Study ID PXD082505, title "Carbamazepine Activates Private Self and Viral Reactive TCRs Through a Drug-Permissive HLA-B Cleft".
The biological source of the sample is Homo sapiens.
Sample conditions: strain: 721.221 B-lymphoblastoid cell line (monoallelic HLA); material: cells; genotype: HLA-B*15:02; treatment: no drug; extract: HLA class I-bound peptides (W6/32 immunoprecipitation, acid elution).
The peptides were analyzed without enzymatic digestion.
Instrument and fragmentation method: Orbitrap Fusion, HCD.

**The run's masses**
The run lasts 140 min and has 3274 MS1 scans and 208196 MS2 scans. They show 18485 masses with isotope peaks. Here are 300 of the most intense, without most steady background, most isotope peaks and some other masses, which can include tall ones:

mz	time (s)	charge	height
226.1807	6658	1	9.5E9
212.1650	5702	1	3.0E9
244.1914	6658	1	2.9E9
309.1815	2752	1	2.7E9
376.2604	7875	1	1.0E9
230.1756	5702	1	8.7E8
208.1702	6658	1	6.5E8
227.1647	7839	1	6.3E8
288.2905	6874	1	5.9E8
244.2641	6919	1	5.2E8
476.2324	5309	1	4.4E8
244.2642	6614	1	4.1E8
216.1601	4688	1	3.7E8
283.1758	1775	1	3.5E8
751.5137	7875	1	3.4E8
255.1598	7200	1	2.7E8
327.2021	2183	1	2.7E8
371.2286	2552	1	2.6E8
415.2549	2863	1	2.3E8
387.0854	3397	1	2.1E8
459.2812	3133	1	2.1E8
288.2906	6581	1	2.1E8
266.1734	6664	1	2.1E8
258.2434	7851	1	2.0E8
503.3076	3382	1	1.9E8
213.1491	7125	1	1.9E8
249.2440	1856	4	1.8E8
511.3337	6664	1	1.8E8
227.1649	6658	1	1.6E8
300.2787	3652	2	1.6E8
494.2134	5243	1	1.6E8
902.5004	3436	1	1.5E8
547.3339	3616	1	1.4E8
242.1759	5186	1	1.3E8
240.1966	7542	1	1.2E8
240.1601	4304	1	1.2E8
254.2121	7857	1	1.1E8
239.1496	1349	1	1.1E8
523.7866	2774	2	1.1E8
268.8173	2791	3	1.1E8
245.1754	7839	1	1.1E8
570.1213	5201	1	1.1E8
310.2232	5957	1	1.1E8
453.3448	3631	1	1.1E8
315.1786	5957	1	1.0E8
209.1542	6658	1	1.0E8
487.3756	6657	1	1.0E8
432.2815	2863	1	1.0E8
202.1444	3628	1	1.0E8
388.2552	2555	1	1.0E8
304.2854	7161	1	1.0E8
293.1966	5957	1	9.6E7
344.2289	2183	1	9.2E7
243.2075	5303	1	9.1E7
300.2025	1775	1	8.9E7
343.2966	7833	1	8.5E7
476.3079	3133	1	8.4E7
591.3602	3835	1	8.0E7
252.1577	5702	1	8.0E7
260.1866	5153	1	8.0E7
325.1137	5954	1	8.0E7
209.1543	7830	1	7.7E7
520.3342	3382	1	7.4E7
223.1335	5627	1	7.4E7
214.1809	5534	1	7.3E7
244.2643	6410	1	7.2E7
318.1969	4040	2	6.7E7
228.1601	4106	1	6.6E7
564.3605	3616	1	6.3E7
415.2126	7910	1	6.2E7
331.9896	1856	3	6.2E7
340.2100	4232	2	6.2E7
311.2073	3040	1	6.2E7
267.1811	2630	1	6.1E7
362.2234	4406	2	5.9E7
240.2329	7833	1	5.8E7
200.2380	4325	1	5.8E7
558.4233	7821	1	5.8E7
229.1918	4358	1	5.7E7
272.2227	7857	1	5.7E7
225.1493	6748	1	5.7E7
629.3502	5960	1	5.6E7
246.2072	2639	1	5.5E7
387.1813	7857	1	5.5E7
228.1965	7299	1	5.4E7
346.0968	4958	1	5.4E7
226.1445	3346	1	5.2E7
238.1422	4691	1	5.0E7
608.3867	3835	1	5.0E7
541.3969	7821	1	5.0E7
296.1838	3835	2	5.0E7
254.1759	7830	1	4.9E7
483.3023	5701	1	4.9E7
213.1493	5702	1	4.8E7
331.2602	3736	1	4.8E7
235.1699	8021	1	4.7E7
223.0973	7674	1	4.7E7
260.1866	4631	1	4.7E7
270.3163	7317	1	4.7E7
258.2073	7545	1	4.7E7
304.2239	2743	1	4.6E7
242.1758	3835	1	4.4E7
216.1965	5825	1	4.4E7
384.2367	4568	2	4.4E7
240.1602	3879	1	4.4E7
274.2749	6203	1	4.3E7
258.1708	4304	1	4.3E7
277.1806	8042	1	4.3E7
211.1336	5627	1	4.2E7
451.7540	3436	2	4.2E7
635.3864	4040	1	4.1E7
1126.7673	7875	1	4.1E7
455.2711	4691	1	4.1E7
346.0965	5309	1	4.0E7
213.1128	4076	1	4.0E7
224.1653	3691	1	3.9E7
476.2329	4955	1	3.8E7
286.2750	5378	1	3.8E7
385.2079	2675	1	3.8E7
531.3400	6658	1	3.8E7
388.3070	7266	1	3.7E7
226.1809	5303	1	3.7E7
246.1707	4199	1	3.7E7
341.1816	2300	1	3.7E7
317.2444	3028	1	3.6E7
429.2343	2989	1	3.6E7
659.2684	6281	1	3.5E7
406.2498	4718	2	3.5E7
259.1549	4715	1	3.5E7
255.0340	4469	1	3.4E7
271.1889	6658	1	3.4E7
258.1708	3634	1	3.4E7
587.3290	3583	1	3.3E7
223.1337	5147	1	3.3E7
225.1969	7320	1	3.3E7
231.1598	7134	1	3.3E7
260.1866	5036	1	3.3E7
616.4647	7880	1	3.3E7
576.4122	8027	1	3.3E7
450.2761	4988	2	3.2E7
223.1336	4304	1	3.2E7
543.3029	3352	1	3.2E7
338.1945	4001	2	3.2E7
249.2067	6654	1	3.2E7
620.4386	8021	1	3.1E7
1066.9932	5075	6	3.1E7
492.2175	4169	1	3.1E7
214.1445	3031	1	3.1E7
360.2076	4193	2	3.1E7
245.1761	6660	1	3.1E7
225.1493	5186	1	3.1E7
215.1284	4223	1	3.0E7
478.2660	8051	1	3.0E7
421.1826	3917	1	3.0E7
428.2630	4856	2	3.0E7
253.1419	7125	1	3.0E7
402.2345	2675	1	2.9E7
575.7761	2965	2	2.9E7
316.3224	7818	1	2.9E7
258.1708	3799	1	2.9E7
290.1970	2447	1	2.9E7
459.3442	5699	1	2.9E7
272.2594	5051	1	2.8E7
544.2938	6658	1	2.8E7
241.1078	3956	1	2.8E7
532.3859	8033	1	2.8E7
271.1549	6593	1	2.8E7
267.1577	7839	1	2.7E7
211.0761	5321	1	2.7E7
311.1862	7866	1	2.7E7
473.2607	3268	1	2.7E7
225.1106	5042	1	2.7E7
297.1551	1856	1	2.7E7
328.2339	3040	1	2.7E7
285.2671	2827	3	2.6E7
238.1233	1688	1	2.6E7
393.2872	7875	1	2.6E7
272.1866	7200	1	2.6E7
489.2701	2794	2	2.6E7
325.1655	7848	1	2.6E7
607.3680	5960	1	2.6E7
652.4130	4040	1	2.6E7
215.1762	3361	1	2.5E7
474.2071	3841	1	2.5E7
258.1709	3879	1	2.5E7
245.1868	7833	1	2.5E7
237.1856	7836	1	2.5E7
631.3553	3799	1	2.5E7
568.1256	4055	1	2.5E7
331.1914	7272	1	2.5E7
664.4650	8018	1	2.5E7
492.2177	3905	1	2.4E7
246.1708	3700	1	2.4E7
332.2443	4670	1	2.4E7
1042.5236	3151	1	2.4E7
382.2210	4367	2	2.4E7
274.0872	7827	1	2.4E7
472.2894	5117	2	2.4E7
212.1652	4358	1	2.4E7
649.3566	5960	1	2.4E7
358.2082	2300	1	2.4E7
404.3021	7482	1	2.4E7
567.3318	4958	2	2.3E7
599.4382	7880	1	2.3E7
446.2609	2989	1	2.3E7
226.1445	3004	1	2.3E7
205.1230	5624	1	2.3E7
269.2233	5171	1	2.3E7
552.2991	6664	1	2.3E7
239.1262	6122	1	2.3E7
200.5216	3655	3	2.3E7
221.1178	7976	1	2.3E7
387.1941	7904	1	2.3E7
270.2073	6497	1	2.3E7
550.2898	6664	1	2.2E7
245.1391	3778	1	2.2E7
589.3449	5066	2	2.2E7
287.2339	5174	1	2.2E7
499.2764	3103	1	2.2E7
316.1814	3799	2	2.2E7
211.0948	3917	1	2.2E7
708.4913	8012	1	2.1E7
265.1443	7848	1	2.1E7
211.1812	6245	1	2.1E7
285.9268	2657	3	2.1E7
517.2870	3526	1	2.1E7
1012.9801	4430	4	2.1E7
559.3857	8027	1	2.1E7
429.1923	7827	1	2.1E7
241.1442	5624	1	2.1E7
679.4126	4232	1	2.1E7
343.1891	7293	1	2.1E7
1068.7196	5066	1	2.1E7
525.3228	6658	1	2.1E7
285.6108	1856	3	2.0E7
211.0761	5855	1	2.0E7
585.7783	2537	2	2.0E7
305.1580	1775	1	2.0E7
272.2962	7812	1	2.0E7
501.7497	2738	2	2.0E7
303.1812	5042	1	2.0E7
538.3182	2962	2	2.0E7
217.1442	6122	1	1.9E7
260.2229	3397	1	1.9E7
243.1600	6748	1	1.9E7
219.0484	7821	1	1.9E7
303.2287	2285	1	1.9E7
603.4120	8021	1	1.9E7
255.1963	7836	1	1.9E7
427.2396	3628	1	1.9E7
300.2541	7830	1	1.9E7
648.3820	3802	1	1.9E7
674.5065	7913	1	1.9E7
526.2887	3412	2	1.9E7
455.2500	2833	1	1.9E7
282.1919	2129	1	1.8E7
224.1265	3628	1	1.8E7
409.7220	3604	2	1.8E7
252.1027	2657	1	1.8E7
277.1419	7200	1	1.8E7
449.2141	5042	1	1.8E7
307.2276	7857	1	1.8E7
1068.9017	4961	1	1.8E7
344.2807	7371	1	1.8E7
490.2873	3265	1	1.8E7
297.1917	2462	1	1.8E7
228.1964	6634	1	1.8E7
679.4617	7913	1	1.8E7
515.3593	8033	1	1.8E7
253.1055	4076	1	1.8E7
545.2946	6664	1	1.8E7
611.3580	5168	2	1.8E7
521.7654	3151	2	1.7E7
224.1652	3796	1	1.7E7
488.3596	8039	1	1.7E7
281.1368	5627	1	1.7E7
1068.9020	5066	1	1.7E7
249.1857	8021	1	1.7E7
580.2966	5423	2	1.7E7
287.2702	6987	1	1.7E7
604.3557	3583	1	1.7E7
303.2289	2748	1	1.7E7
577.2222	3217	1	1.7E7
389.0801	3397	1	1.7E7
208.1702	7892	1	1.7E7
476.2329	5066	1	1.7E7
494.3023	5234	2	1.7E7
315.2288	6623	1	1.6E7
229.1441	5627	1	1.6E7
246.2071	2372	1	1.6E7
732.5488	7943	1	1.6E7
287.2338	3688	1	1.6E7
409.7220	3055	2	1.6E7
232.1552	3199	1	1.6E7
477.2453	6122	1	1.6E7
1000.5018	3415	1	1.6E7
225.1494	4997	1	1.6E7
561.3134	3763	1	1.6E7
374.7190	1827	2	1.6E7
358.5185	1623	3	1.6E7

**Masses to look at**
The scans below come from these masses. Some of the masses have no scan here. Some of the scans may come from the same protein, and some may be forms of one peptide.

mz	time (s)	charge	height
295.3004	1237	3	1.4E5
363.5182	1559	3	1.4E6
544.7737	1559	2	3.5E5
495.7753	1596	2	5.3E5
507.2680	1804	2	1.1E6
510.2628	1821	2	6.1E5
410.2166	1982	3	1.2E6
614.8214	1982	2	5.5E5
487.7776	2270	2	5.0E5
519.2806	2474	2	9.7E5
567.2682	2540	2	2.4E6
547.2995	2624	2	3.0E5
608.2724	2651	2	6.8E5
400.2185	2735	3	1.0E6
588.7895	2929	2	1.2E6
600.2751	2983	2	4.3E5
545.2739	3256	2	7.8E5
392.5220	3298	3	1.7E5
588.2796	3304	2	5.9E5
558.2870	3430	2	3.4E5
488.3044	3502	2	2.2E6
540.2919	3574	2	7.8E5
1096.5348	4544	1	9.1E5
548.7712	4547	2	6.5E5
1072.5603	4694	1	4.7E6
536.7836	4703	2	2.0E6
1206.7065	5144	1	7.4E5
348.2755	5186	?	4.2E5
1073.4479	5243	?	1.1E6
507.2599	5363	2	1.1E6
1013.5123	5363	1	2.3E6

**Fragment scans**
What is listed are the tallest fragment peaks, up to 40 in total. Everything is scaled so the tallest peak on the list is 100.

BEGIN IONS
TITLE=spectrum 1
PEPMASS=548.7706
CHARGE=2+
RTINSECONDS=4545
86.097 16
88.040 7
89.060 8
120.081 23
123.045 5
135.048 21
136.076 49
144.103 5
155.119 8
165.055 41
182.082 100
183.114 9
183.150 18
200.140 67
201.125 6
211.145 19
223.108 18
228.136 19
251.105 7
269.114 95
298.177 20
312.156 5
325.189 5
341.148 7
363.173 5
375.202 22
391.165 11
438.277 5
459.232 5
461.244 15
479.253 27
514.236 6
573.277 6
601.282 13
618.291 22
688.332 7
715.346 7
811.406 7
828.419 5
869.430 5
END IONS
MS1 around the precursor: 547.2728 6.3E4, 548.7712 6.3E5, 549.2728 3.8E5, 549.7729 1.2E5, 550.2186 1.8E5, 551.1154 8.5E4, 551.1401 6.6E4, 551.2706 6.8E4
Peptide: NLFGGEPLSY
Match confidence: secure, 99%
Source protein: Transferrin receptor protein 1 (TFRC, P02786)
What each peak is: 86.097 -> immonium L/I | 120.081 -> immonium F | 136.076 -> immonium Y | 182.082 -> y1+ | 183.114 -> internal LS-H2O | 183.150 -> internal PL-CO | 200.140 -> a2+ | 201.125 -> internal LS | 211.145 -> internal PL | 228.136 -> b2+ | 251.105 -> y2-H2O+ | 269.114 -> y2+ | 298.177 -> internal PLS | 341.148 -> internal GGEP | 375.202 -> b3+ | 391.165 -> internal FGGE | 461.244 -> y4-H2O+ | 479.253 -> y4+ | 618.291 -> b6+ | 715.346 -> b7+ | 811.406 -> b8-NH3+ | 828.419 -> b8+

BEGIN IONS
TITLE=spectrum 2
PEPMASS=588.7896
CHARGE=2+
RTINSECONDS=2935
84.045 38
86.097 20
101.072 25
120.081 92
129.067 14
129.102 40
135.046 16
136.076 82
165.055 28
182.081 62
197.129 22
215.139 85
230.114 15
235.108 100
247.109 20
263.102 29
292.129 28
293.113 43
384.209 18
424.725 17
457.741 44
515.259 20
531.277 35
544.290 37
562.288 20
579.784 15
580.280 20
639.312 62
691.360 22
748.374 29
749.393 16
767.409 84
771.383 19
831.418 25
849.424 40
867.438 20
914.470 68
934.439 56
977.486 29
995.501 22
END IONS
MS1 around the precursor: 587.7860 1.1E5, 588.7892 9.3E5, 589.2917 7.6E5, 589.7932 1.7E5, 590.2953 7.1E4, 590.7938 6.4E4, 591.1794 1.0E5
Peptide: EIYRFGTQY
Match confidence: probable, 95%
Source protein: Sodium-dependent multivitamin transporter (SLC5A6, Q9Y289)
What each peak is: 84.045 -> immonium E-H2O | 86.097 -> immonium L/I | 101.072 -> immonium Q | 120.081 -> immonium F | 136.076 -> immonium Y | 182.081 -> y1+ | 215.139 -> a2+ | 230.114 -> internal TQ | 292.129 -> y2-H2O+ | 293.113 -> y2-NH3+ | 515.259 -> y8-H2O++ | 544.290 -> b4-H2O+ | 562.288 -> b4+ | 579.784 -> prec-H2O++ | 580.280 -> prec-NH3++ | 691.360 -> b5-H2O+ | 748.374 -> b6-H2O+ | 771.383 -> y6+ | 849.424 -> b7-H2O+ | 867.438 -> b7+ | 934.439 -> y7+ | 977.486 -> b8-H2O+ | 995.501 -> b8+

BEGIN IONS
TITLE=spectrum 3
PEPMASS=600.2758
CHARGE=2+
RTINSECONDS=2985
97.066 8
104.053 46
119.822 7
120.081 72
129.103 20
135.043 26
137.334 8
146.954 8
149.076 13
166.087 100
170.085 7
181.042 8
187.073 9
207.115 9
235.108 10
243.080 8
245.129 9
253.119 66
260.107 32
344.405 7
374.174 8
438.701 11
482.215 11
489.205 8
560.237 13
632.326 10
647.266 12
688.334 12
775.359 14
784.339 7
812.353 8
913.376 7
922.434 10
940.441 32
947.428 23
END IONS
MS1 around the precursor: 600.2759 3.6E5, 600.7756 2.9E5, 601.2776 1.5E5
Peptide: MQKPFEDASF
Match confidence: secure, 99%
Source protein: Peptidyl-prolyl cis-trans isomerase NIMA-interacting 1 (PIN1, Q13526)
What each peak is: 104.053 -> immonium M | 120.081 -> immonium F | 166.087 -> y1+ | 187.073 -> internal DA | 235.108 -> y2-H2O+ | 243.080 -> b2-NH3+ | 245.129 -> internal PF | 253.119 -> y2+ | 260.107 -> b2+ | 374.174 -> internal PFE | 438.701 -> b7++ | 560.237 -> internal PFEDA | 632.326 -> b5+ | 647.266 -> internal PFEDAS | 812.353 -> y7+ | 922.434 -> y8-H2O+ | 940.441 -> y8+ | 947.428 -> b8+

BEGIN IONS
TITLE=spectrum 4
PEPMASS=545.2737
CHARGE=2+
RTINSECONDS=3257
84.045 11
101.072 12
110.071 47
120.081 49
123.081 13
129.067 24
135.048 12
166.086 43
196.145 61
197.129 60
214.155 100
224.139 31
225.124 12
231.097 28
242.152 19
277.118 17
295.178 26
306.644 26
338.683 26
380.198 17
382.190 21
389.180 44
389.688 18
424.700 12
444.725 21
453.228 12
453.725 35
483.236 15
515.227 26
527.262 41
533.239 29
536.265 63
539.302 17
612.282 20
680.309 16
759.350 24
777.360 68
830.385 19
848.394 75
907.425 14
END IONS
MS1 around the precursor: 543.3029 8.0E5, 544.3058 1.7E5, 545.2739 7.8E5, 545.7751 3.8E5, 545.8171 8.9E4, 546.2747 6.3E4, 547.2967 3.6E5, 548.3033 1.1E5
Peptide: QIAPFHTEF
Match confidence: secure, 99%
Source protein: Conserved oligomeric Golgi complex subunit 3 (COG3, Q96JB2)
What each peak is: 84.045 -> immonium E-H2O | 101.072 -> a1+ | 110.071 -> immonium H | 120.081 -> immonium F | 166.086 -> y1+ | 214.155 -> a2+ | 224.139 -> b2-H2O+ | 225.124 -> b2-NH3+ | 231.097 -> internal TE | 242.152 -> b2+ | 277.118 -> y2-H2O+ | 295.178 -> b3-H2O+ | 338.683 -> b6-H2O++ | 382.190 -> internal PFH | 389.180 -> y6++ | 424.700 -> y7++ | 453.228 -> internal APFH | 453.725 -> b8-H2O++ | 483.236 -> internal PFHT | 515.227 -> y4-H2O+ | 533.239 -> y4+ | 536.265 -> prec-H2O++ | 539.302 -> b5-H2O+ | 612.282 -> internal PFHTE | 680.309 -> y5+ | 759.350 -> y6-H2O+ | 777.360 -> y6+ | 830.385 -> y7-H2O+ | 848.394 -> y7+ | 907.425 -> b8-NH3+

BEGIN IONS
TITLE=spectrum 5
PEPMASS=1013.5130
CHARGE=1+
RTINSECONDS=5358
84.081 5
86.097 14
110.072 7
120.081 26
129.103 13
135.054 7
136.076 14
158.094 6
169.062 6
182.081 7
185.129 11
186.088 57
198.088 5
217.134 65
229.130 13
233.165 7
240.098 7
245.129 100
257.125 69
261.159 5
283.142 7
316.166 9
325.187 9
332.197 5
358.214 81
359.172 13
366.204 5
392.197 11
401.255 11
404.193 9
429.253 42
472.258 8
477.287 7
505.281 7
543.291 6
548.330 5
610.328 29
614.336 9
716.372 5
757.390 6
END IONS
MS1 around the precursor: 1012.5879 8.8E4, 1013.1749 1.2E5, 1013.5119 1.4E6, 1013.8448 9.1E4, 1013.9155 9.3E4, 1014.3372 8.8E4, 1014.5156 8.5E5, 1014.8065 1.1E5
Peptide: NAAFPFLAY
Match confidence: secure, 98%
Source protein: Transferrin receptor protein 1 (TFRC, P02786)
What each peak is: 86.097 -> immonium L/I | 120.081 -> immonium F | 136.076 -> immonium Y | 158.094 -> a2+ | 182.081 -> y1+ | 186.088 -> b2+ | 229.130 -> a3+ | 257.125 -> b3+ | 316.166 -> internal AFP | 332.197 -> internal FLA | 358.214 -> internal PFL | 366.204 -> y3+ | 392.197 -> internal FPF | 404.193 -> b4+ | 429.253 -> internal PFLA | 505.281 -> internal FPFL | 610.328 -> y5+ | 757.390 -> y6+

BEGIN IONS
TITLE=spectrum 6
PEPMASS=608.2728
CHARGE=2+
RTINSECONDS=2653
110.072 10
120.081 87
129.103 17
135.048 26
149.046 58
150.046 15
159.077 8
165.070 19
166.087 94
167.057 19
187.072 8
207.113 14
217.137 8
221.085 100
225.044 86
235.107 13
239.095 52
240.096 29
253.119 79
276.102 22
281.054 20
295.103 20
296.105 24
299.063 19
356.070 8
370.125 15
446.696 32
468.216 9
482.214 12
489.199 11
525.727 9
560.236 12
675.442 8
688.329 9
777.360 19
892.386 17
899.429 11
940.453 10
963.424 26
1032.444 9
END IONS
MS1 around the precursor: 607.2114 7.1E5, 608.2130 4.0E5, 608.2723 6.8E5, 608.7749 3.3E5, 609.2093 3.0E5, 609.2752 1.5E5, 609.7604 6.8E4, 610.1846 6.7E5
Compared with scan 3, the neutral mass is about 15.99 Da heavier. Recurring here: scan 3's y1+, y2+ and y8+. Shifted by that mass, divided by the ion's charge: that scan's b2+ to 276.102, b7++ to 446.696, b8+ to 963.424.
Peptide: M[+15.9949]QKPFEDASF
Match confidence: secure, 99%
Source protein: Peptidyl-prolyl cis-trans isomerase NIMA-interacting 1 (PIN1, Q13526)
What each peak is: 120.081 -> immonium F | 159.077 -> internal AS | 166.087 -> y1+ | 187.072 -> internal DA | 235.107 -> y2-H2O+ | 253.119 -> y2+ | 276.102 -> b2+ | 446.696 -> b7++ | 482.214 -> b8++ | 489.199 -> internal PFED | 525.727 -> b9++ | 560.236 -> internal PFEDA | 777.360 -> b6+ | 892.386 -> b7+ | 899.429 -> b8-CH4SO+ | 940.453 -> y8+ | 963.424 -> b8+ | 1032.444 -> b9-H2O+

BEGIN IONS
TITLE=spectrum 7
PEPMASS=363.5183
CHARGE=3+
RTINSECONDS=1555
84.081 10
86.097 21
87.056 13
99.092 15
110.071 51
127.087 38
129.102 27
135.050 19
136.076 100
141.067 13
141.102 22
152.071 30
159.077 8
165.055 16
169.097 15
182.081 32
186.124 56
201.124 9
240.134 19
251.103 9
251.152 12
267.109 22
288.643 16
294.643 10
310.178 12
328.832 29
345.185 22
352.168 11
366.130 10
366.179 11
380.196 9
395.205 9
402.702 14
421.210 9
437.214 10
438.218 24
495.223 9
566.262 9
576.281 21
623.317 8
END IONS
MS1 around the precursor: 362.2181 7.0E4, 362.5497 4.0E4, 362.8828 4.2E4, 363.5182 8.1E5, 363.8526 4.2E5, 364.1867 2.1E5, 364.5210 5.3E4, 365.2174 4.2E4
Peptide: NVADLHEKY
Match confidence: secure, 99%
Source protein: Proteasome subunit beta type-5 (PSMB5, P28074)
What each peak is: 84.081 -> immonium K-NH3 | 86.097 -> immonium L/I | 87.056 -> a1+ | 110.071 -> immonium H | 136.076 -> immonium Y | 182.081 -> y1+ | 186.124 -> a2+ | 251.152 -> internal LH | 267.109 -> internal HE | 288.643 -> y4++ | 310.178 -> y2+ | 345.185 -> y5++ | 366.179 -> internal DLH | 380.196 -> internal LHE | 395.205 -> internal HEK | 402.702 -> y6++ | 421.210 -> y3-H2O+ | 437.214 -> internal ADLH | 438.218 -> y7++ | 495.223 -> internal DLHE | 576.281 -> y4+

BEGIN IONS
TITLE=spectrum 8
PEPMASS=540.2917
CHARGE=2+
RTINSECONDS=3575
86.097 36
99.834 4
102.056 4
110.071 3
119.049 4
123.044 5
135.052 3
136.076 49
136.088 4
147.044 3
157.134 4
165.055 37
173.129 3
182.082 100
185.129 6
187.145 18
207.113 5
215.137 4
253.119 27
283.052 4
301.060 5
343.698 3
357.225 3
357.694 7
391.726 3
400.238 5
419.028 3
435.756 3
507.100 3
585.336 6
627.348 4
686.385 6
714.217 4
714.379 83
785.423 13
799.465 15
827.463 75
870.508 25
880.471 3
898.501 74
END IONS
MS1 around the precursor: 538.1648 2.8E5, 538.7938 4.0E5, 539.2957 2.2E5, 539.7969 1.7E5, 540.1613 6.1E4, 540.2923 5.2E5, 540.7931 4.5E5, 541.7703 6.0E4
Peptide: SLRDLELAY
Match confidence: secure, 99%
Source protein: Small ribosomal subunit protein mS39 (PTCD3, Q96EY7)
What each peak is: 86.097 -> immonium L/I | 102.056 -> immonium E | 136.076 -> immonium Y | 157.134 -> internal LA-CO | 173.129 -> a2+ | 182.082 -> y1+ | 185.129 -> internal LA | 253.119 -> y2+ | 357.225 -> b3+ | 357.694 -> b6++ | 585.336 -> b5+ | 686.385 -> a6+ | 714.379 -> b6+ | 799.465 -> a7+ | 827.463 -> b7+ | 870.508 -> a8+ | 898.501 -> b8+

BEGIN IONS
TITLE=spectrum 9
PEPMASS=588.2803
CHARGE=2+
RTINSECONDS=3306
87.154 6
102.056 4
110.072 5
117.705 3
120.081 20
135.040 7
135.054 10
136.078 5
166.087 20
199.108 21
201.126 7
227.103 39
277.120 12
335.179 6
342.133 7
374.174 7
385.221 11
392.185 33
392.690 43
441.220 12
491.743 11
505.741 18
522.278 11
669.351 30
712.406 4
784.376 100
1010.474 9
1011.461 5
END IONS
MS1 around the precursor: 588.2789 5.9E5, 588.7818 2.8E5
Peptide: DLRHFDPEF
Match confidence: secure, 99%
Source protein: Serine/threonine-protein kinase Sgk1 (SGK1, O00141)
What each peak is: 102.056 -> immonium E | 110.072 -> immonium H | 120.081 -> immonium F | 166.087 -> y1+ | 199.108 -> internal PE-CO | 201.126 -> a2+ | 227.103 -> internal PE | 277.120 -> y2-H2O+ | 335.179 -> b5++ | 342.133 -> internal DPE | 374.174 -> y3-H2O+ | 385.221 -> b3+ | 392.185 -> y3+ | 392.690 -> b6++ | 441.220 -> b7++ | 505.741 -> b8++ | 522.278 -> b4+ | 669.351 -> b5+ | 784.376 -> b6+ | 1010.474 -> b8+

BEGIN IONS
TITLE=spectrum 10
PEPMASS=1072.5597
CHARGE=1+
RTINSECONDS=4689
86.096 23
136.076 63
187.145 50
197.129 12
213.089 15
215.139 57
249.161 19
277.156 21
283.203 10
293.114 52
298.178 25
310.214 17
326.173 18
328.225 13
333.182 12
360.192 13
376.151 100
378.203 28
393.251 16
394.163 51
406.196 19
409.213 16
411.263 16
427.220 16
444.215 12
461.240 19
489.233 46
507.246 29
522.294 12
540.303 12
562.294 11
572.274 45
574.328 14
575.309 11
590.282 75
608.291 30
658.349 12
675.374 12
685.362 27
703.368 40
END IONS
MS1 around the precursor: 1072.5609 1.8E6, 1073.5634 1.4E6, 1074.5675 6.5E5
Peptide: TLYETIIGY
Match confidence: probable, 95%
Source protein: Dedicator of cytokinesis protein 2 (DOCK2, Q92608)
What each peak is: 86.096 -> immonium L/I | 136.076 -> immonium Y | 187.145 -> a2+ | 215.139 -> b2+ | 249.161 -> internal LY-CO | 277.156 -> internal LY | 293.114 -> internal YE | 310.214 -> internal TII-H2O | 328.225 -> internal TII | 376.151 -> internal YET-H2O | 378.203 -> b3+ | 394.163 -> internal YET | 406.196 -> internal LYE | 489.233 -> b4-H2O+ | 507.246 -> b4+ | 590.282 -> b5-H2O+ | 608.291 -> b5+ | 703.368 -> b6-H2O+

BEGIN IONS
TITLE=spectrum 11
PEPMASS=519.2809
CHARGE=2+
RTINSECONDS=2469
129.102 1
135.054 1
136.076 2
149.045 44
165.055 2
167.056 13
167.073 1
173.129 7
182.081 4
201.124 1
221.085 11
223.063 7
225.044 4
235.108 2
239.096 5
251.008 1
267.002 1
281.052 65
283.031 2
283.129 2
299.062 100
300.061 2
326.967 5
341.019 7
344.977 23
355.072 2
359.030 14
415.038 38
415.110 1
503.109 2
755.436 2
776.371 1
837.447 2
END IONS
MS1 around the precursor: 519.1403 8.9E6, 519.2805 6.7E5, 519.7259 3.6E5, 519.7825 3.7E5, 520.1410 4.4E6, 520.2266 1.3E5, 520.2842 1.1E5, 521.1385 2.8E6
Peptide: SIEKPSITY
Match confidence: probable, 90%
Source protein: SUN domain-containing ossification factor (SUCO, Q9UBS9)
What each peak is: 136.076 -> immonium Y | 173.129 -> a2+ | 182.081 -> y1+ | 201.124 -> b2+ | 283.129 -> y2+ | 755.436 -> b7+ | 837.447 -> y7+

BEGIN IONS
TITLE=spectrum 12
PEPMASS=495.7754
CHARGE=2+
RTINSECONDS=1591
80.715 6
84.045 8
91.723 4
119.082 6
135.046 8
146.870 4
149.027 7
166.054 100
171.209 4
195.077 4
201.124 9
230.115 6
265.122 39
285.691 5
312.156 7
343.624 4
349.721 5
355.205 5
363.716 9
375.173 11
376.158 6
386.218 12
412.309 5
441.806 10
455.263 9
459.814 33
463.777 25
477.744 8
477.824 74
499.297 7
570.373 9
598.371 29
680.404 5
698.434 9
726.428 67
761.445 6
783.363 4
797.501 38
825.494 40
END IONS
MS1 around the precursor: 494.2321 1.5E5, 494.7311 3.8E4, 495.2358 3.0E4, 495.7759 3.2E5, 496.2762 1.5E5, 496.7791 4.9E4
Peptide: TQRLVQVM[+15.9949]
Match confidence: secure, 99%
Source protein: Peptide deformylase, mitochondrial (PDF, Q9HBH1)
What each peak is: 84.045 -> immonium Q-NH3 | 166.054 -> y1+ | 201.124 -> y2-CH4SO+ | 230.115 -> b2+ | 265.122 -> y2+ | 355.205 -> b6-NH3++ | 363.716 -> b6++ | 375.173 -> y3-H2O+ | 376.158 -> y3-NH3+ | 386.218 -> b3+ | 463.777 -> prec-CH4SO++ | 499.297 -> b4+ | 570.373 -> a5+ | 598.371 -> b5+ | 698.434 -> a6+ | 726.428 -> b6+ | 761.445 -> y6+ | 797.501 -> a7+ | 825.494 -> b7+

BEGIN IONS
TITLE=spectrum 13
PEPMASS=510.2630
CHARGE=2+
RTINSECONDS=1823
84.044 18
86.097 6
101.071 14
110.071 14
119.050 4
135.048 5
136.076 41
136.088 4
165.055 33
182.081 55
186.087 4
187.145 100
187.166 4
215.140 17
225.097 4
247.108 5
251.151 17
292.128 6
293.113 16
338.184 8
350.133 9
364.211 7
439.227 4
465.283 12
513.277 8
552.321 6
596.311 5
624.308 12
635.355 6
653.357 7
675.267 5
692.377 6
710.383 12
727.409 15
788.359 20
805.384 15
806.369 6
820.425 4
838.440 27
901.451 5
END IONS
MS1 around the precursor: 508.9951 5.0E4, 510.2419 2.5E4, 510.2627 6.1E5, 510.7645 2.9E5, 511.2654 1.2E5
Peptide: TILHSTGQY
Match confidence: secure, 99%
Source protein: Nuclear pore complex protein Nup107 (NUP107, P57740)
What each peak is: 84.044 -> immonium Q-NH3 | 86.097 -> immonium L/I | 101.071 -> immonium Q | 110.071 -> immonium H | 136.076 -> immonium Y | 182.081 -> y1+ | 186.087 -> internal GQ | 187.145 -> a2+ | 215.140 -> b2+ | 225.097 -> internal HS | 251.151 -> internal LH | 292.128 -> y2-H2O+ | 293.113 -> y2-NH3+ | 338.184 -> internal LHS | 350.133 -> y3-NH3+ | 439.227 -> internal LHST | 465.283 -> b4+ | 552.321 -> b5+ | 635.355 -> b6-H2O+ | 653.357 -> b6+ | 675.267 -> y6-NH3+ | 692.377 -> b7-H2O+ | 710.383 -> b7+ | 788.359 -> y7-NH3+ | 805.384 -> y7+ | 820.425 -> b8-H2O+ | 838.440 -> b8+ | 901.451 -> y8-NH3+

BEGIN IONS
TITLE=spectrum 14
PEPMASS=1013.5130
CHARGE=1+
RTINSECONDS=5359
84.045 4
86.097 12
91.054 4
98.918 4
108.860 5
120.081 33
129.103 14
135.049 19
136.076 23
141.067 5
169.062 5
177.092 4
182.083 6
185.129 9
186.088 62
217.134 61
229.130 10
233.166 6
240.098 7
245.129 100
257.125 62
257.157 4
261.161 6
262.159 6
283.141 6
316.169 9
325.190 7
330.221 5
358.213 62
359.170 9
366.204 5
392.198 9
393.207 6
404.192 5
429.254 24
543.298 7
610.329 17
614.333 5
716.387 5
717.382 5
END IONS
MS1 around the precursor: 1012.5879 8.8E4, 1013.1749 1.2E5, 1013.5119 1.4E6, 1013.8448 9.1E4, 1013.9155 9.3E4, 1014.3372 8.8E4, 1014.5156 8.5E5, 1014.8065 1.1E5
The same precursor as scan 5 and at about the same time. Recurring here: scan 5's b2+, b3+, b4+, y1+, y3+ and y5+.
Peptide: NAAFPFLAY
Match confidence: secure, 98%
Source protein: Transferrin receptor protein 1 (TFRC, P02786)
What each peak is: 86.097 -> immonium L/I | 120.081 -> immonium F | 136.076 -> immonium Y | 182.083 -> y1+ | 186.088 -> b2+ | 229.130 -> a3+ | 257.125 -> b3+ | 316.169 -> internal AFP | 358.213 -> internal PFL | 366.204 -> y3+ | 392.198 -> internal FPF | 404.192 -> b4+ | 429.254 -> internal PFLA | 610.329 -> y5+

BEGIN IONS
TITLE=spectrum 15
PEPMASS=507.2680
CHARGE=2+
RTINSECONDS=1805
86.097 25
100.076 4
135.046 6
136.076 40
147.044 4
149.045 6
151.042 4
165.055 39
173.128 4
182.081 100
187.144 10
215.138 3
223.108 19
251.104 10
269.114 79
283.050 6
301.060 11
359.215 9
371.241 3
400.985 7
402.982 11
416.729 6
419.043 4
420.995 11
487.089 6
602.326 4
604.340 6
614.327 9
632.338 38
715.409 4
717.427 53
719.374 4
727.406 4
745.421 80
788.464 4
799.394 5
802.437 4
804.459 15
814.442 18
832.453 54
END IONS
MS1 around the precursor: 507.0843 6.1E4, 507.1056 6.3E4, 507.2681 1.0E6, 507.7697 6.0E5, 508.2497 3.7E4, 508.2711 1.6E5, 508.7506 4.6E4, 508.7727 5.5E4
Peptide: TIRSSSISY
Match confidence: secure, 99%
Source protein: E3 ubiquitin-protein ligase RNF19A (RNF19A, Q9NV58)
What each peak is: 86.097 -> immonium L/I | 136.076 -> immonium Y | 182.081 -> y1+ | 187.144 -> a2+ | 215.138 -> b2+ | 251.104 -> y2-H2O+ | 269.114 -> y2+ | 371.241 -> b3+ | 416.729 -> b8++ | 604.340 -> a6+ | 614.327 -> b6-H2O+ | 632.338 -> b6+ | 717.427 -> a7+ | 727.406 -> b7-H2O+ | 745.421 -> b7+ | 799.394 -> y7+ | 804.459 -> a8+ | 814.442 -> b8-H2O+ | 832.453 -> b8+

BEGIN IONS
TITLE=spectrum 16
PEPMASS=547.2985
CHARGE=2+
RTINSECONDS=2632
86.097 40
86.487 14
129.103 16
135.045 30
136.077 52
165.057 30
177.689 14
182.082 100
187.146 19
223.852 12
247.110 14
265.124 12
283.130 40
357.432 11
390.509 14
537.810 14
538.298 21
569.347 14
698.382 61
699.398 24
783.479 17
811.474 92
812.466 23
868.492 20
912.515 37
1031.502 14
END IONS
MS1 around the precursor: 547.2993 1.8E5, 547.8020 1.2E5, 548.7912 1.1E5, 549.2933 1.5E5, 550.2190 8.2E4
Peptide: ILRGEELTY
Match confidence: probable, 85%
Source protein: Histone-lysine N-methyltransferase 2B (KMT2B, Q9UMN6)
What each peak is: 86.097 -> immonium L/I | 136.077 -> immonium Y | 182.082 -> y1+ | 265.124 -> y2-H2O+ | 283.130 -> y2+ | 538.298 -> prec-H2O++ | 569.347 -> b5+ | 698.382 -> b6+ | 783.479 -> a7+ | 811.474 -> b7+ | 912.515 -> b8+

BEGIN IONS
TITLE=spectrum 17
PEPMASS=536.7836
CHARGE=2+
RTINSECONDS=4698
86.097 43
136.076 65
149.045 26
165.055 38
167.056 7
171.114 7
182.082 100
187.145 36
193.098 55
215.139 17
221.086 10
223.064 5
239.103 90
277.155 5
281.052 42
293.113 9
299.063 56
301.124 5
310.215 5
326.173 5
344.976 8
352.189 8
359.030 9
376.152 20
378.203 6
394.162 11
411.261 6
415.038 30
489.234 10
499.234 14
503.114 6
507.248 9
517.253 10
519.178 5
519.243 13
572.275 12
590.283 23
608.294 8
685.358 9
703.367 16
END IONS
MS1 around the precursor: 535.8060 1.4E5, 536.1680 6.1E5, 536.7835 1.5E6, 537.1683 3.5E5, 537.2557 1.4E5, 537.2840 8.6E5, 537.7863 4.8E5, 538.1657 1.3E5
Same neutral mass as scan 10, at another charge and at about the same time. Shared peaks include that scan's b2+, b3+, b4+ and b5+.
Peptide: TLYETIIGY
Match confidence: secure, 99%
Source protein: Dedicator of cytokinesis protein 2 (DOCK2, Q92608)
What each peak is: 86.097 -> immonium L/I | 136.076 -> immonium Y | 171.114 -> internal IG | 182.082 -> y1+ | 187.145 -> a2+ | 215.139 -> b2+ | 239.103 -> y2+ | 277.155 -> internal LY | 293.113 -> internal YE | 352.189 -> y3+ | 376.152 -> internal YET-H2O | 378.203 -> b3+ | 394.162 -> internal YET | 489.234 -> b4-H2O+ | 507.248 -> b4+ | 590.283 -> b5-H2O+ | 608.294 -> b5+ | 703.367 -> b6-H2O+

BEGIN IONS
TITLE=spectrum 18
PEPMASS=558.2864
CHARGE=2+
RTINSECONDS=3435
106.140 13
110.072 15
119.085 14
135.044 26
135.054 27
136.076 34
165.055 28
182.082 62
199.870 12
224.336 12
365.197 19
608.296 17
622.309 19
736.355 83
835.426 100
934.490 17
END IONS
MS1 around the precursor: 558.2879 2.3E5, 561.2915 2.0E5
Peptide: NLHWANVVY
Match confidence: secure, 99%
Source protein: Serum paraoxonase/arylesterase 2 (PON2, Q15165)
What each peak is: 110.072 -> immonium H | 136.076 -> immonium Y | 182.082 -> y1+ | 365.197 -> b3+ | 622.309 -> b5+ | 736.355 -> b6+ | 835.426 -> b7+ | 934.490 -> b8+

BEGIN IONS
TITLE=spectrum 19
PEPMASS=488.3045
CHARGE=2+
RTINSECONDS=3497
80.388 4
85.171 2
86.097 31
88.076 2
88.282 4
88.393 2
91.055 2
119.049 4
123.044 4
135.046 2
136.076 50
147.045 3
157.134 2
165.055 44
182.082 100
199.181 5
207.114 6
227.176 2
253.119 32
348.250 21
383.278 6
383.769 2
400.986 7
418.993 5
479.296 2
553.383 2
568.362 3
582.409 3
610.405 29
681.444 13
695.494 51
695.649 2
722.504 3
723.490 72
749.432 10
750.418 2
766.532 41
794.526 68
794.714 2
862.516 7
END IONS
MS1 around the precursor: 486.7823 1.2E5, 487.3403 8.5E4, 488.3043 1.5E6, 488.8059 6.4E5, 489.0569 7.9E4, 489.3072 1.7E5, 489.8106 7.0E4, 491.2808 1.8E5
Peptide: ILRLGGIAY
Match confidence: secure, 99%
Source protein: ATP-dependent DNA/RNA helicase DHX36 (DHX36, Q9H2U1)
What each peak is: 86.097 -> immonium L/I | 136.076 -> immonium Y | 182.082 -> y1+ | 199.181 -> a2+ | 227.176 -> b2+ | 253.119 -> y2+ | 383.278 -> b3+ | 479.296 -> prec-H2O++ | 553.383 -> b5+ | 582.409 -> a6+ | 610.405 -> b6+ | 695.494 -> a7+ | 723.490 -> b7+ | 749.432 -> y7+ | 766.532 -> a8+ | 794.526 -> b8+ | 862.516 -> y8+

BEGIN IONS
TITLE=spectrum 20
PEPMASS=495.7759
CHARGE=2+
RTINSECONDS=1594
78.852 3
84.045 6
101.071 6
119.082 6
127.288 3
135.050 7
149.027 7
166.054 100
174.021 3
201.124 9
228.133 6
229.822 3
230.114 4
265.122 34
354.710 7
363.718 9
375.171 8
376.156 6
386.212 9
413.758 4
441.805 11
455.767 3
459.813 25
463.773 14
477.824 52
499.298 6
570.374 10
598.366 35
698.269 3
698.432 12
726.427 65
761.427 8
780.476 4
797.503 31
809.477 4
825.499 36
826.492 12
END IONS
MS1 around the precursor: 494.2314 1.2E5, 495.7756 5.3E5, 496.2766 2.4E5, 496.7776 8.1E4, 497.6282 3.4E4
The same precursor as scan 12 and at about the same time. Shared peaks include that scan's b4+, b5+, b6+, b6++, b7+, y1+, y2+ and y6+.
Peptide: TQRLVQVM[+15.9949]
Match confidence: secure, 99%
Source protein: Peptide deformylase, mitochondrial (PDF, Q9HBH1)
What each peak is: 84.045 -> immonium Q-NH3 | 101.071 -> immonium Q | 166.054 -> y1+ | 201.124 -> y2-CH4SO+ | 228.133 -> internal VQ | 230.114 -> b2+ | 265.122 -> y2+ | 354.710 -> b6-H2O++ | 363.718 -> b6++ | 375.171 -> y3-H2O+ | 376.156 -> y3-NH3+ | 386.212 -> b3+ | 463.773 -> prec-CH4SO++ | 499.298 -> b4+ | 570.374 -> a5+ | 598.366 -> b5+ | 698.432 -> a6+ | 726.427 -> b6+ | 761.427 -> y6+ | 797.503 -> a7+ | 825.499 -> b7+

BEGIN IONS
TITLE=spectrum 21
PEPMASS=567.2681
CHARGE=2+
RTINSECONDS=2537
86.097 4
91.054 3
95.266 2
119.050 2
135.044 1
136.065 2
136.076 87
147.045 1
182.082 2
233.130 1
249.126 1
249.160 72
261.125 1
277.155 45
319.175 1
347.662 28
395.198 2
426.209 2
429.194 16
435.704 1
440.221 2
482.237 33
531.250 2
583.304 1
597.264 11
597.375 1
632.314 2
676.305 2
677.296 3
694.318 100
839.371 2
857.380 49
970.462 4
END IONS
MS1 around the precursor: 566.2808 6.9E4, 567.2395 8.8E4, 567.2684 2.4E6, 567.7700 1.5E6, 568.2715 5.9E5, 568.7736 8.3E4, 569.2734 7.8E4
Peptide: YLYPDGRSY
Match confidence: secure, 99%
Source protein: E3 ubiquitin-protein ligase CBL-B (CBLB, Q13191)
What each peak is: 86.097 -> immonium L/I | 136.076 -> immonium Y | 182.082 -> y1+ | 233.130 -> internal YP-CO | 249.160 -> a2+ | 261.125 -> internal YP | 277.155 -> b2+ | 347.662 -> y6++ | 426.209 -> internal PDGR | 429.194 -> y7++ | 440.221 -> b3+ | 482.237 -> y4+ | 597.264 -> y5+ | 676.305 -> y6-H2O+ | 677.296 -> y6-NH3+ | 694.318 -> y6+ | 839.371 -> y7-H2O+ | 857.380 -> y7+ | 970.462 -> y8+

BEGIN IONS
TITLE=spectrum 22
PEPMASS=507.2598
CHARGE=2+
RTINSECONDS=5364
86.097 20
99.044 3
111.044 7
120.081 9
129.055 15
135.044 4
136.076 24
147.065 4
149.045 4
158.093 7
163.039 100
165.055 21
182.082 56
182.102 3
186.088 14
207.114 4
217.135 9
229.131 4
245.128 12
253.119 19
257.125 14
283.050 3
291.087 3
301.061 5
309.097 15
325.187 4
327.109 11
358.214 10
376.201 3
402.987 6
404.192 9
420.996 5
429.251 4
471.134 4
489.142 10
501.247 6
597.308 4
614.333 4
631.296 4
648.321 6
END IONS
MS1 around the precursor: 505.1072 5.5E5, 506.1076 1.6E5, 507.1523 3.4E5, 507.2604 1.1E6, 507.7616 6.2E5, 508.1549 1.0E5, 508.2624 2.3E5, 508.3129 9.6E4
The same neutral mass as scan 5, in a different charge state and at about the same time. Shared peaks include that scan's b2+, b3+, b4+ and y1+.
Peptide: NAAFPFLAY
Match confidence: secure, 99%
Source protein: Transferrin receptor protein 1 (TFRC, P02786)
What each peak is: 86.097 -> immonium L/I | 120.081 -> immonium F | 136.076 -> immonium Y | 158.093 -> a2+ | 182.082 -> y1+ | 186.088 -> b2+ | 217.135 -> internal FP-CO | 229.131 -> a3+ | 245.128 -> internal FP | 253.119 -> y2+ | 257.125 -> b3+ | 358.214 -> internal PFL | 376.201 -> a4+ | 404.192 -> b4+ | 429.251 -> internal PFLA | 501.247 -> b5+ | 648.321 -> b6+

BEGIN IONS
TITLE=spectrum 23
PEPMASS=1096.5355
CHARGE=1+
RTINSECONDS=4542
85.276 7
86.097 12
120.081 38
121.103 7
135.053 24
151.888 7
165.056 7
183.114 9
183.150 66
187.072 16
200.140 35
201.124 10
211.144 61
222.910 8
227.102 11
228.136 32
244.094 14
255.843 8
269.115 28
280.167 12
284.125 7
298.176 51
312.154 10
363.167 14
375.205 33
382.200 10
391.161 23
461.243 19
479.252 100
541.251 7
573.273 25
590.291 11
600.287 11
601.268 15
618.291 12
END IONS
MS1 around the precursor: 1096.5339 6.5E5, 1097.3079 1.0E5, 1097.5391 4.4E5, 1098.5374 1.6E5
The same neutral mass as scan 1, in a different charge state and at about the same time. Recurring here: that scan's b2+, b3+, b6+, y2+ and y4+.
Peptide: NLFGGEPLSY
Match confidence: secure, 99%
Source protein: Transferrin receptor protein 1 (TFRC, P02786)
What each peak is: 86.097 -> immonium L/I | 120.081 -> immonium F | 183.114 -> internal LS-H2O | 183.150 -> internal PL-CO | 187.072 -> internal GE | 200.140 -> a2+ | 201.124 -> internal LS | 211.144 -> internal PL | 227.102 -> internal EP | 228.136 -> b2+ | 244.094 -> internal GGE | 269.115 -> y2+ | 280.167 -> internal PLS-H2O | 284.125 -> internal GEP | 298.176 -> internal PLS | 375.205 -> b3+ | 382.200 -> y3+ | 391.161 -> internal FGGE | 461.243 -> y4-H2O+ | 479.252 -> y4+ | 590.291 -> y5-H2O+ | 600.287 -> b6-H2O+ | 601.268 -> b6-NH3+ | 618.291 -> b6+

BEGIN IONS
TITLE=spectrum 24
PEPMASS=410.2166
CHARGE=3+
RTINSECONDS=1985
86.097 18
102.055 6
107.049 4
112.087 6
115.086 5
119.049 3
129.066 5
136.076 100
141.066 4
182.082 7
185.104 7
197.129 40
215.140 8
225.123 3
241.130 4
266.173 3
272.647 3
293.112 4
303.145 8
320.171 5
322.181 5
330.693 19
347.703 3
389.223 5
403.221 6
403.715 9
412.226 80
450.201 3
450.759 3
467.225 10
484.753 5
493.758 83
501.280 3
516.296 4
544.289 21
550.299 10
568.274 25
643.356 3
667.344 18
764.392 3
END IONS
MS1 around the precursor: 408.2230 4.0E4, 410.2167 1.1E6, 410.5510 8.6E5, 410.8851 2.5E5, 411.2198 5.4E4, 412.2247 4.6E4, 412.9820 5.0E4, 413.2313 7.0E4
Peptide: ELYRVTREY
Match confidence: secure, 99%
Source protein: Tumor necrosis factor alpha-induced protein 8 (TNFAIP8, O95379)
What each peak is: 86.097 -> immonium L/I | 102.055 -> a1+ | 112.087 -> immonium R-NH3 | 136.076 -> immonium Y | 182.082 -> y1+ | 215.140 -> a2+ | 225.123 -> b2-H2O+ | 272.647 -> b4-H2O++ | 293.112 -> y2-H2O+ | 320.171 -> internal YR | 322.181 -> b5-H2O++ | 403.221 -> y6-H2O++ | 403.715 -> y6-NH3++ | 412.226 -> y6++ | 450.201 -> y3-NH3+ | 450.759 -> b7-H2O++ | 467.225 -> y3+ | 484.753 -> y7-H2O++ | 493.758 -> y7++ | 544.289 -> b4-H2O+ | 550.299 -> y8++ | 568.274 -> y4+ | 643.356 -> b5-H2O+ | 667.344 -> y5+

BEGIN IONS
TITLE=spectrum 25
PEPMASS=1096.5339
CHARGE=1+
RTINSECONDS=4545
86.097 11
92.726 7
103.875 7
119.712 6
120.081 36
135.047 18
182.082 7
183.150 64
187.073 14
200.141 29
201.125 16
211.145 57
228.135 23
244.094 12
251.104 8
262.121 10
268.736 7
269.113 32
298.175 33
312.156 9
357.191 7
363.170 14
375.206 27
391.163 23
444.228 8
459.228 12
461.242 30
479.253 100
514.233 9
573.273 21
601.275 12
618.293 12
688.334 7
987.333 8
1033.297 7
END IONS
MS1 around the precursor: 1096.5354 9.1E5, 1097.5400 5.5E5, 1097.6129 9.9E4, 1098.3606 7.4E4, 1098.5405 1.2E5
Same neutral mass as scan 1, at another charge and at about the same time. Shared peaks include scan 1's b2+, b3+, b6+, y1+, y2+ and y4+.
Peptide: NLFGGEPLSY
Match confidence: secure, 99%
Source protein: Transferrin receptor protein 1 (TFRC, P02786)
What each peak is: 86.097 -> immonium L/I | 120.081 -> immonium F | 182.082 -> y1+ | 200.141 -> a2+ | 228.135 -> b2+ | 244.094 -> internal GGE | 251.104 -> y2-H2O+ | 262.121 -> internal FGG | 269.113 -> y2+ | 298.175 -> internal PLS | 375.206 -> b3+ | 391.163 -> internal FGGE | 461.242 -> y4-H2O+ | 479.253 -> y4+ | 618.293 -> b6+

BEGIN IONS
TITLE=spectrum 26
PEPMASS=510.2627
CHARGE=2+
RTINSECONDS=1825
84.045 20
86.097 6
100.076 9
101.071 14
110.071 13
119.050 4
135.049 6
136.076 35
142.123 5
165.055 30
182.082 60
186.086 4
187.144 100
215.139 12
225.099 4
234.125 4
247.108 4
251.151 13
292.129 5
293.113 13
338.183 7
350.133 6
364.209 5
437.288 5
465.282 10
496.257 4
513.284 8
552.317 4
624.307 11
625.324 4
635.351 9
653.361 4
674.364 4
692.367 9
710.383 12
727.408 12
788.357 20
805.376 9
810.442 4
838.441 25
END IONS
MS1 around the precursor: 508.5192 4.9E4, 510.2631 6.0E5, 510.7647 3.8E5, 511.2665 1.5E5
Same precursor as scan 13 and at about the same time. Shared peaks include scan 13's b2+, b4+, b5+, b6+, b7+, b8+, y1+ and y7+.
Peptide: TILHSTGQY
Match confidence: secure, 99%
Source protein: Nuclear pore complex protein Nup107 (NUP107, P57740)
What each peak is: 84.045 -> immonium Q-NH3 | 86.097 -> immonium L/I | 101.071 -> immonium Q | 110.071 -> immonium H | 136.076 -> immonium Y | 182.082 -> y1+ | 186.086 -> internal GQ | 187.144 -> a2+ | 215.139 -> b2+ | 225.099 -> internal HS | 251.151 -> internal LH | 292.129 -> y2-H2O+ | 293.113 -> y2-NH3+ | 338.183 -> internal LHS | 350.133 -> y3-NH3+ | 437.288 -> a4+ | 465.282 -> b4+ | 552.317 -> b5+ | 635.351 -> b6-H2O+ | 653.361 -> b6+ | 692.367 -> b7-H2O+ | 710.383 -> b7+ | 788.357 -> y7-NH3+ | 805.376 -> y7+ | 810.442 -> a8+ | 838.441 -> b8+

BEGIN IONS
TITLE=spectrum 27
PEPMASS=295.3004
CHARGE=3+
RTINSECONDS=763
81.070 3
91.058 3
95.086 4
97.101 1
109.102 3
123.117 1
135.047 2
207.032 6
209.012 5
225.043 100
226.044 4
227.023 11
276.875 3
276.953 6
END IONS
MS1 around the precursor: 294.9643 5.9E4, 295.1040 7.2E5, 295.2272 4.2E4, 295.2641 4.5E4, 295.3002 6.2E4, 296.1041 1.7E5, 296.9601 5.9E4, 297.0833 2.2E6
Peptide: no confident match

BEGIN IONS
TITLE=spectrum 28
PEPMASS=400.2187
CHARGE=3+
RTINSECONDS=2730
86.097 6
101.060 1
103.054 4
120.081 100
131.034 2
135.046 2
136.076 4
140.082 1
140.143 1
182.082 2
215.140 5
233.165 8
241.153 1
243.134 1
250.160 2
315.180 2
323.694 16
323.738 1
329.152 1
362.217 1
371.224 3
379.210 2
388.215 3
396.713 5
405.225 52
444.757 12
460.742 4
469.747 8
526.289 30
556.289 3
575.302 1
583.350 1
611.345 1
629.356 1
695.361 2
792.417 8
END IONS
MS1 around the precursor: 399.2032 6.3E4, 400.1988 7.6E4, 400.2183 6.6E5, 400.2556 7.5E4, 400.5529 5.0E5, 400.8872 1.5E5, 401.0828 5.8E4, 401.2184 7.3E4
Peptide: FLEPRARFY
Match confidence: secure, 99%
Source protein: Serine/threonine-protein kinase Sgk1 (SGK1, O00141) (or a close relative)
What each peak is: 86.097 -> immonium L/I | 120.081 -> immonium F | 136.076 -> immonium Y | 182.082 -> y1+ | 215.140 -> internal LE-CO | 233.165 -> a2+ | 243.134 -> internal LE | 329.152 -> y2+ | 396.713 -> y6-NH3++ | 405.225 -> y6++ | 460.742 -> y7-H2O++ | 469.747 -> y7++ | 526.289 -> y8++ | 556.289 -> y4+ | 695.361 -> y5-NH3+ | 792.417 -> y6-NH3+

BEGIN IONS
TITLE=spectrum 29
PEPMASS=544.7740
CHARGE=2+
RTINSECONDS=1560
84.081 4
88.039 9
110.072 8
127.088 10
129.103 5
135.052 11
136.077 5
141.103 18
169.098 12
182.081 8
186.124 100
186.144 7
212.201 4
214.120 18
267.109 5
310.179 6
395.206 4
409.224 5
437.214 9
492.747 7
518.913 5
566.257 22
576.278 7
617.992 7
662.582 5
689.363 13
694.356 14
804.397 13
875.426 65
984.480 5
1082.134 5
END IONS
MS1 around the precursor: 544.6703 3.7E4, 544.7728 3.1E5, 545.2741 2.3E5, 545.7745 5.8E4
Same neutral mass as scan 7, at another charge and at about the same time. The peaks in common include scan 7's y1+, y2+ and y4+.
Peptide: NVADLHEKY
Match confidence: secure, 99%
Source protein: Proteasome subunit beta type-5 (PSMB5, P28074)
What each peak is: 84.081 -> immonium K-NH3 | 88.039 -> immonium D | 110.072 -> immonium H | 136.077 -> immonium Y | 182.081 -> y1+ | 186.124 -> a2+ | 214.120 -> b2+ | 267.109 -> internal HE | 310.179 -> y2+ | 395.206 -> internal HEK | 437.214 -> internal ADLH | 576.278 -> y4+ | 689.363 -> y5+ | 804.397 -> y6+ | 875.426 -> y7+

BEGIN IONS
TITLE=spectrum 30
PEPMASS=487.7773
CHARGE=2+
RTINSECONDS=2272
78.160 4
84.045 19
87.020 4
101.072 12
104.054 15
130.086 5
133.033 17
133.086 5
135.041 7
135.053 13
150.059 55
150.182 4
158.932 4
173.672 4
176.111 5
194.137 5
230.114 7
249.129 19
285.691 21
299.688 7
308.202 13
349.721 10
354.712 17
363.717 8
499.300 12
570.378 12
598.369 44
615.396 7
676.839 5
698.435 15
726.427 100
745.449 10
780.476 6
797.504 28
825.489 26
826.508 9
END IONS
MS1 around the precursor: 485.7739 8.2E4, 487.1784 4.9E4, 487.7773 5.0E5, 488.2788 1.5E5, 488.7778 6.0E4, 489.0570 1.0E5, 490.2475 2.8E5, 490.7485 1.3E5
Compared with scan 12, this peptide measures about 16.00 Da lighter. Recurring here: that scan's b2+, b4+, b5+, b6+, b6++ and b7+. Moved by the same mass: scan 12's y1+ to 150.059, y2+ to 249.129.
Peptide: TQRLVQVM
Match confidence: probable, 95%
Source protein: Peptide deformylase, mitochondrial (PDF, Q9HBH1)
What each peak is: 84.045 -> immonium Q-NH3 | 101.072 -> immonium Q | 104.054 -> immonium M | 150.059 -> y1+ | 230.114 -> b2+ | 249.129 -> y2+ | 299.688 -> b5++ | 354.712 -> b6-H2O++ | 363.717 -> b6++ | 499.300 -> b4+ | 570.378 -> a5+ | 598.369 -> b5+ | 698.435 -> a6+ | 726.427 -> b6+ | 797.504 -> a7+ | 825.489 -> b7+

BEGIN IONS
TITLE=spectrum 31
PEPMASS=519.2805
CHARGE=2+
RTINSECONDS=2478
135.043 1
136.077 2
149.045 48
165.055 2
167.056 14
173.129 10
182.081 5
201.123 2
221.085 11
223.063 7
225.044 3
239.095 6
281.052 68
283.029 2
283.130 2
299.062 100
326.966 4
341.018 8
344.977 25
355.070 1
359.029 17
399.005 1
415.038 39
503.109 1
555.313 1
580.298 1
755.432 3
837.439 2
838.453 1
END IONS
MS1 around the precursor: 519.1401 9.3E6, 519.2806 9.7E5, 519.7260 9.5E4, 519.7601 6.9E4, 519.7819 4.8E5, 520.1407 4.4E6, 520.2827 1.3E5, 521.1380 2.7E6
Same precursor as scan 11 and at about the same time. The peaks in common include scan 11's b2+, b7+, y1+, y2+ and y7+.
Peptide: SIEKPSITY
Match confidence: probable, 90%
Source protein: SUN domain-containing ossification factor (SUCO, Q9UBS9)
What each peak is: 136.077 -> immonium Y | 173.129 -> a2+ | 182.081 -> y1+ | 201.123 -> b2+ | 283.130 -> y2+ | 555.313 -> b5+ | 580.298 -> y5+ | 755.432 -> b7+ | 837.439 -> y7+

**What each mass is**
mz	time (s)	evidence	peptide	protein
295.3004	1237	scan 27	unknown	-
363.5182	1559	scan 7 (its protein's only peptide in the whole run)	NVADLHEKY	PSMB5 (rests on one peptide)
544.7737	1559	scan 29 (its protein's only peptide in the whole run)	NVADLHEKY	PSMB5 (rests on one peptide)
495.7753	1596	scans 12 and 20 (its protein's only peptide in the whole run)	TQRLVQVM[+15.9949]	PDF (rests on one peptide)
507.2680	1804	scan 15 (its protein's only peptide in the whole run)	TIRSSSISY	RNF19A (rests on one peptide)
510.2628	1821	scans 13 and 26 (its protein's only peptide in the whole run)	TILHSTGQY	NUP107 (rests on one peptide)
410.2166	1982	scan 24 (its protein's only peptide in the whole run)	ELYRVTREY	TNFAIP8 (rests on one peptide)
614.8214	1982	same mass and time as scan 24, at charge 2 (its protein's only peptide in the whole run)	ELYRVTREY	TNFAIP8 (rests on one peptide)
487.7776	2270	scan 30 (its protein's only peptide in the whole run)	TQRLVQVM	PDF (rests on one peptide)
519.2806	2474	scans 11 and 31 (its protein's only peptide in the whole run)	SIEKPSITY	SUCO (rests on one peptide)
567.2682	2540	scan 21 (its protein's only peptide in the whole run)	YLYPDGRSY	CBLB (rests on one peptide)
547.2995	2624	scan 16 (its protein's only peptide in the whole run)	ILRGEELTY	KMT2B (rests on one peptide)
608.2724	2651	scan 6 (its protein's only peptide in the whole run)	M[+15.9949]QKPFEDASF	PIN1 (rests on one peptide)
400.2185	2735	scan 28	FLEPRARFY	SGK1 (or a close relative)
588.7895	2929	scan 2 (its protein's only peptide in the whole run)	EIYRFGTQY	SLC5A6 (rests on one peptide)
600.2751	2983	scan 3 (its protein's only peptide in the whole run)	MQKPFEDASF	PIN1 (rests on one peptide)
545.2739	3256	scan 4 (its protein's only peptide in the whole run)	QIAPFHTEF	COG3 (rests on one peptide)
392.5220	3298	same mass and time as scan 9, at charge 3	DLRHFDPEF	SGK1
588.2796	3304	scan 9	DLRHFDPEF	SGK1
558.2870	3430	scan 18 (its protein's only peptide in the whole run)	NLHWANVVY	PON2 (rests on one peptide)
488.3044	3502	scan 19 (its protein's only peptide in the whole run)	ILRLGGIAY	DHX36 (rests on one peptide)
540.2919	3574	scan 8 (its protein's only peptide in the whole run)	SLRDLELAY	PTCD3 (rests on one peptide)
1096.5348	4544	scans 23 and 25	NLFGGEPLSY	TFRC
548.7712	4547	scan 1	NLFGGEPLSY	TFRC
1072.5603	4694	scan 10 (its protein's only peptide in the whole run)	TLYETIIGY	DOCK2 (rests on one peptide)
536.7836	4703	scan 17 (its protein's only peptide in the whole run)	TLYETIIGY	DOCK2 (rests on one peptide)
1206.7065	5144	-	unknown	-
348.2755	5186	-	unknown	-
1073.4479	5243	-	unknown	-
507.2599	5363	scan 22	NAAFPFLAY	TFRC
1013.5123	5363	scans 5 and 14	NAAFPFLAY	TFRC

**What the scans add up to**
- Scans 1, 5, 14, 22, 23 and 25: 2 peptides of Transferrin receptor protein 1 (TFRC, P02786). These scans cover residues 11-20 and 539-547 of its 760 residues.
- Scans 9 and 28: 2 peptides of Serine/threonine-protein kinase Sgk1 (SGK1, O00141). These scans cover residues 194-202 and 381-389 of its 431 residues. 1 of the peptides could also come from a close relative.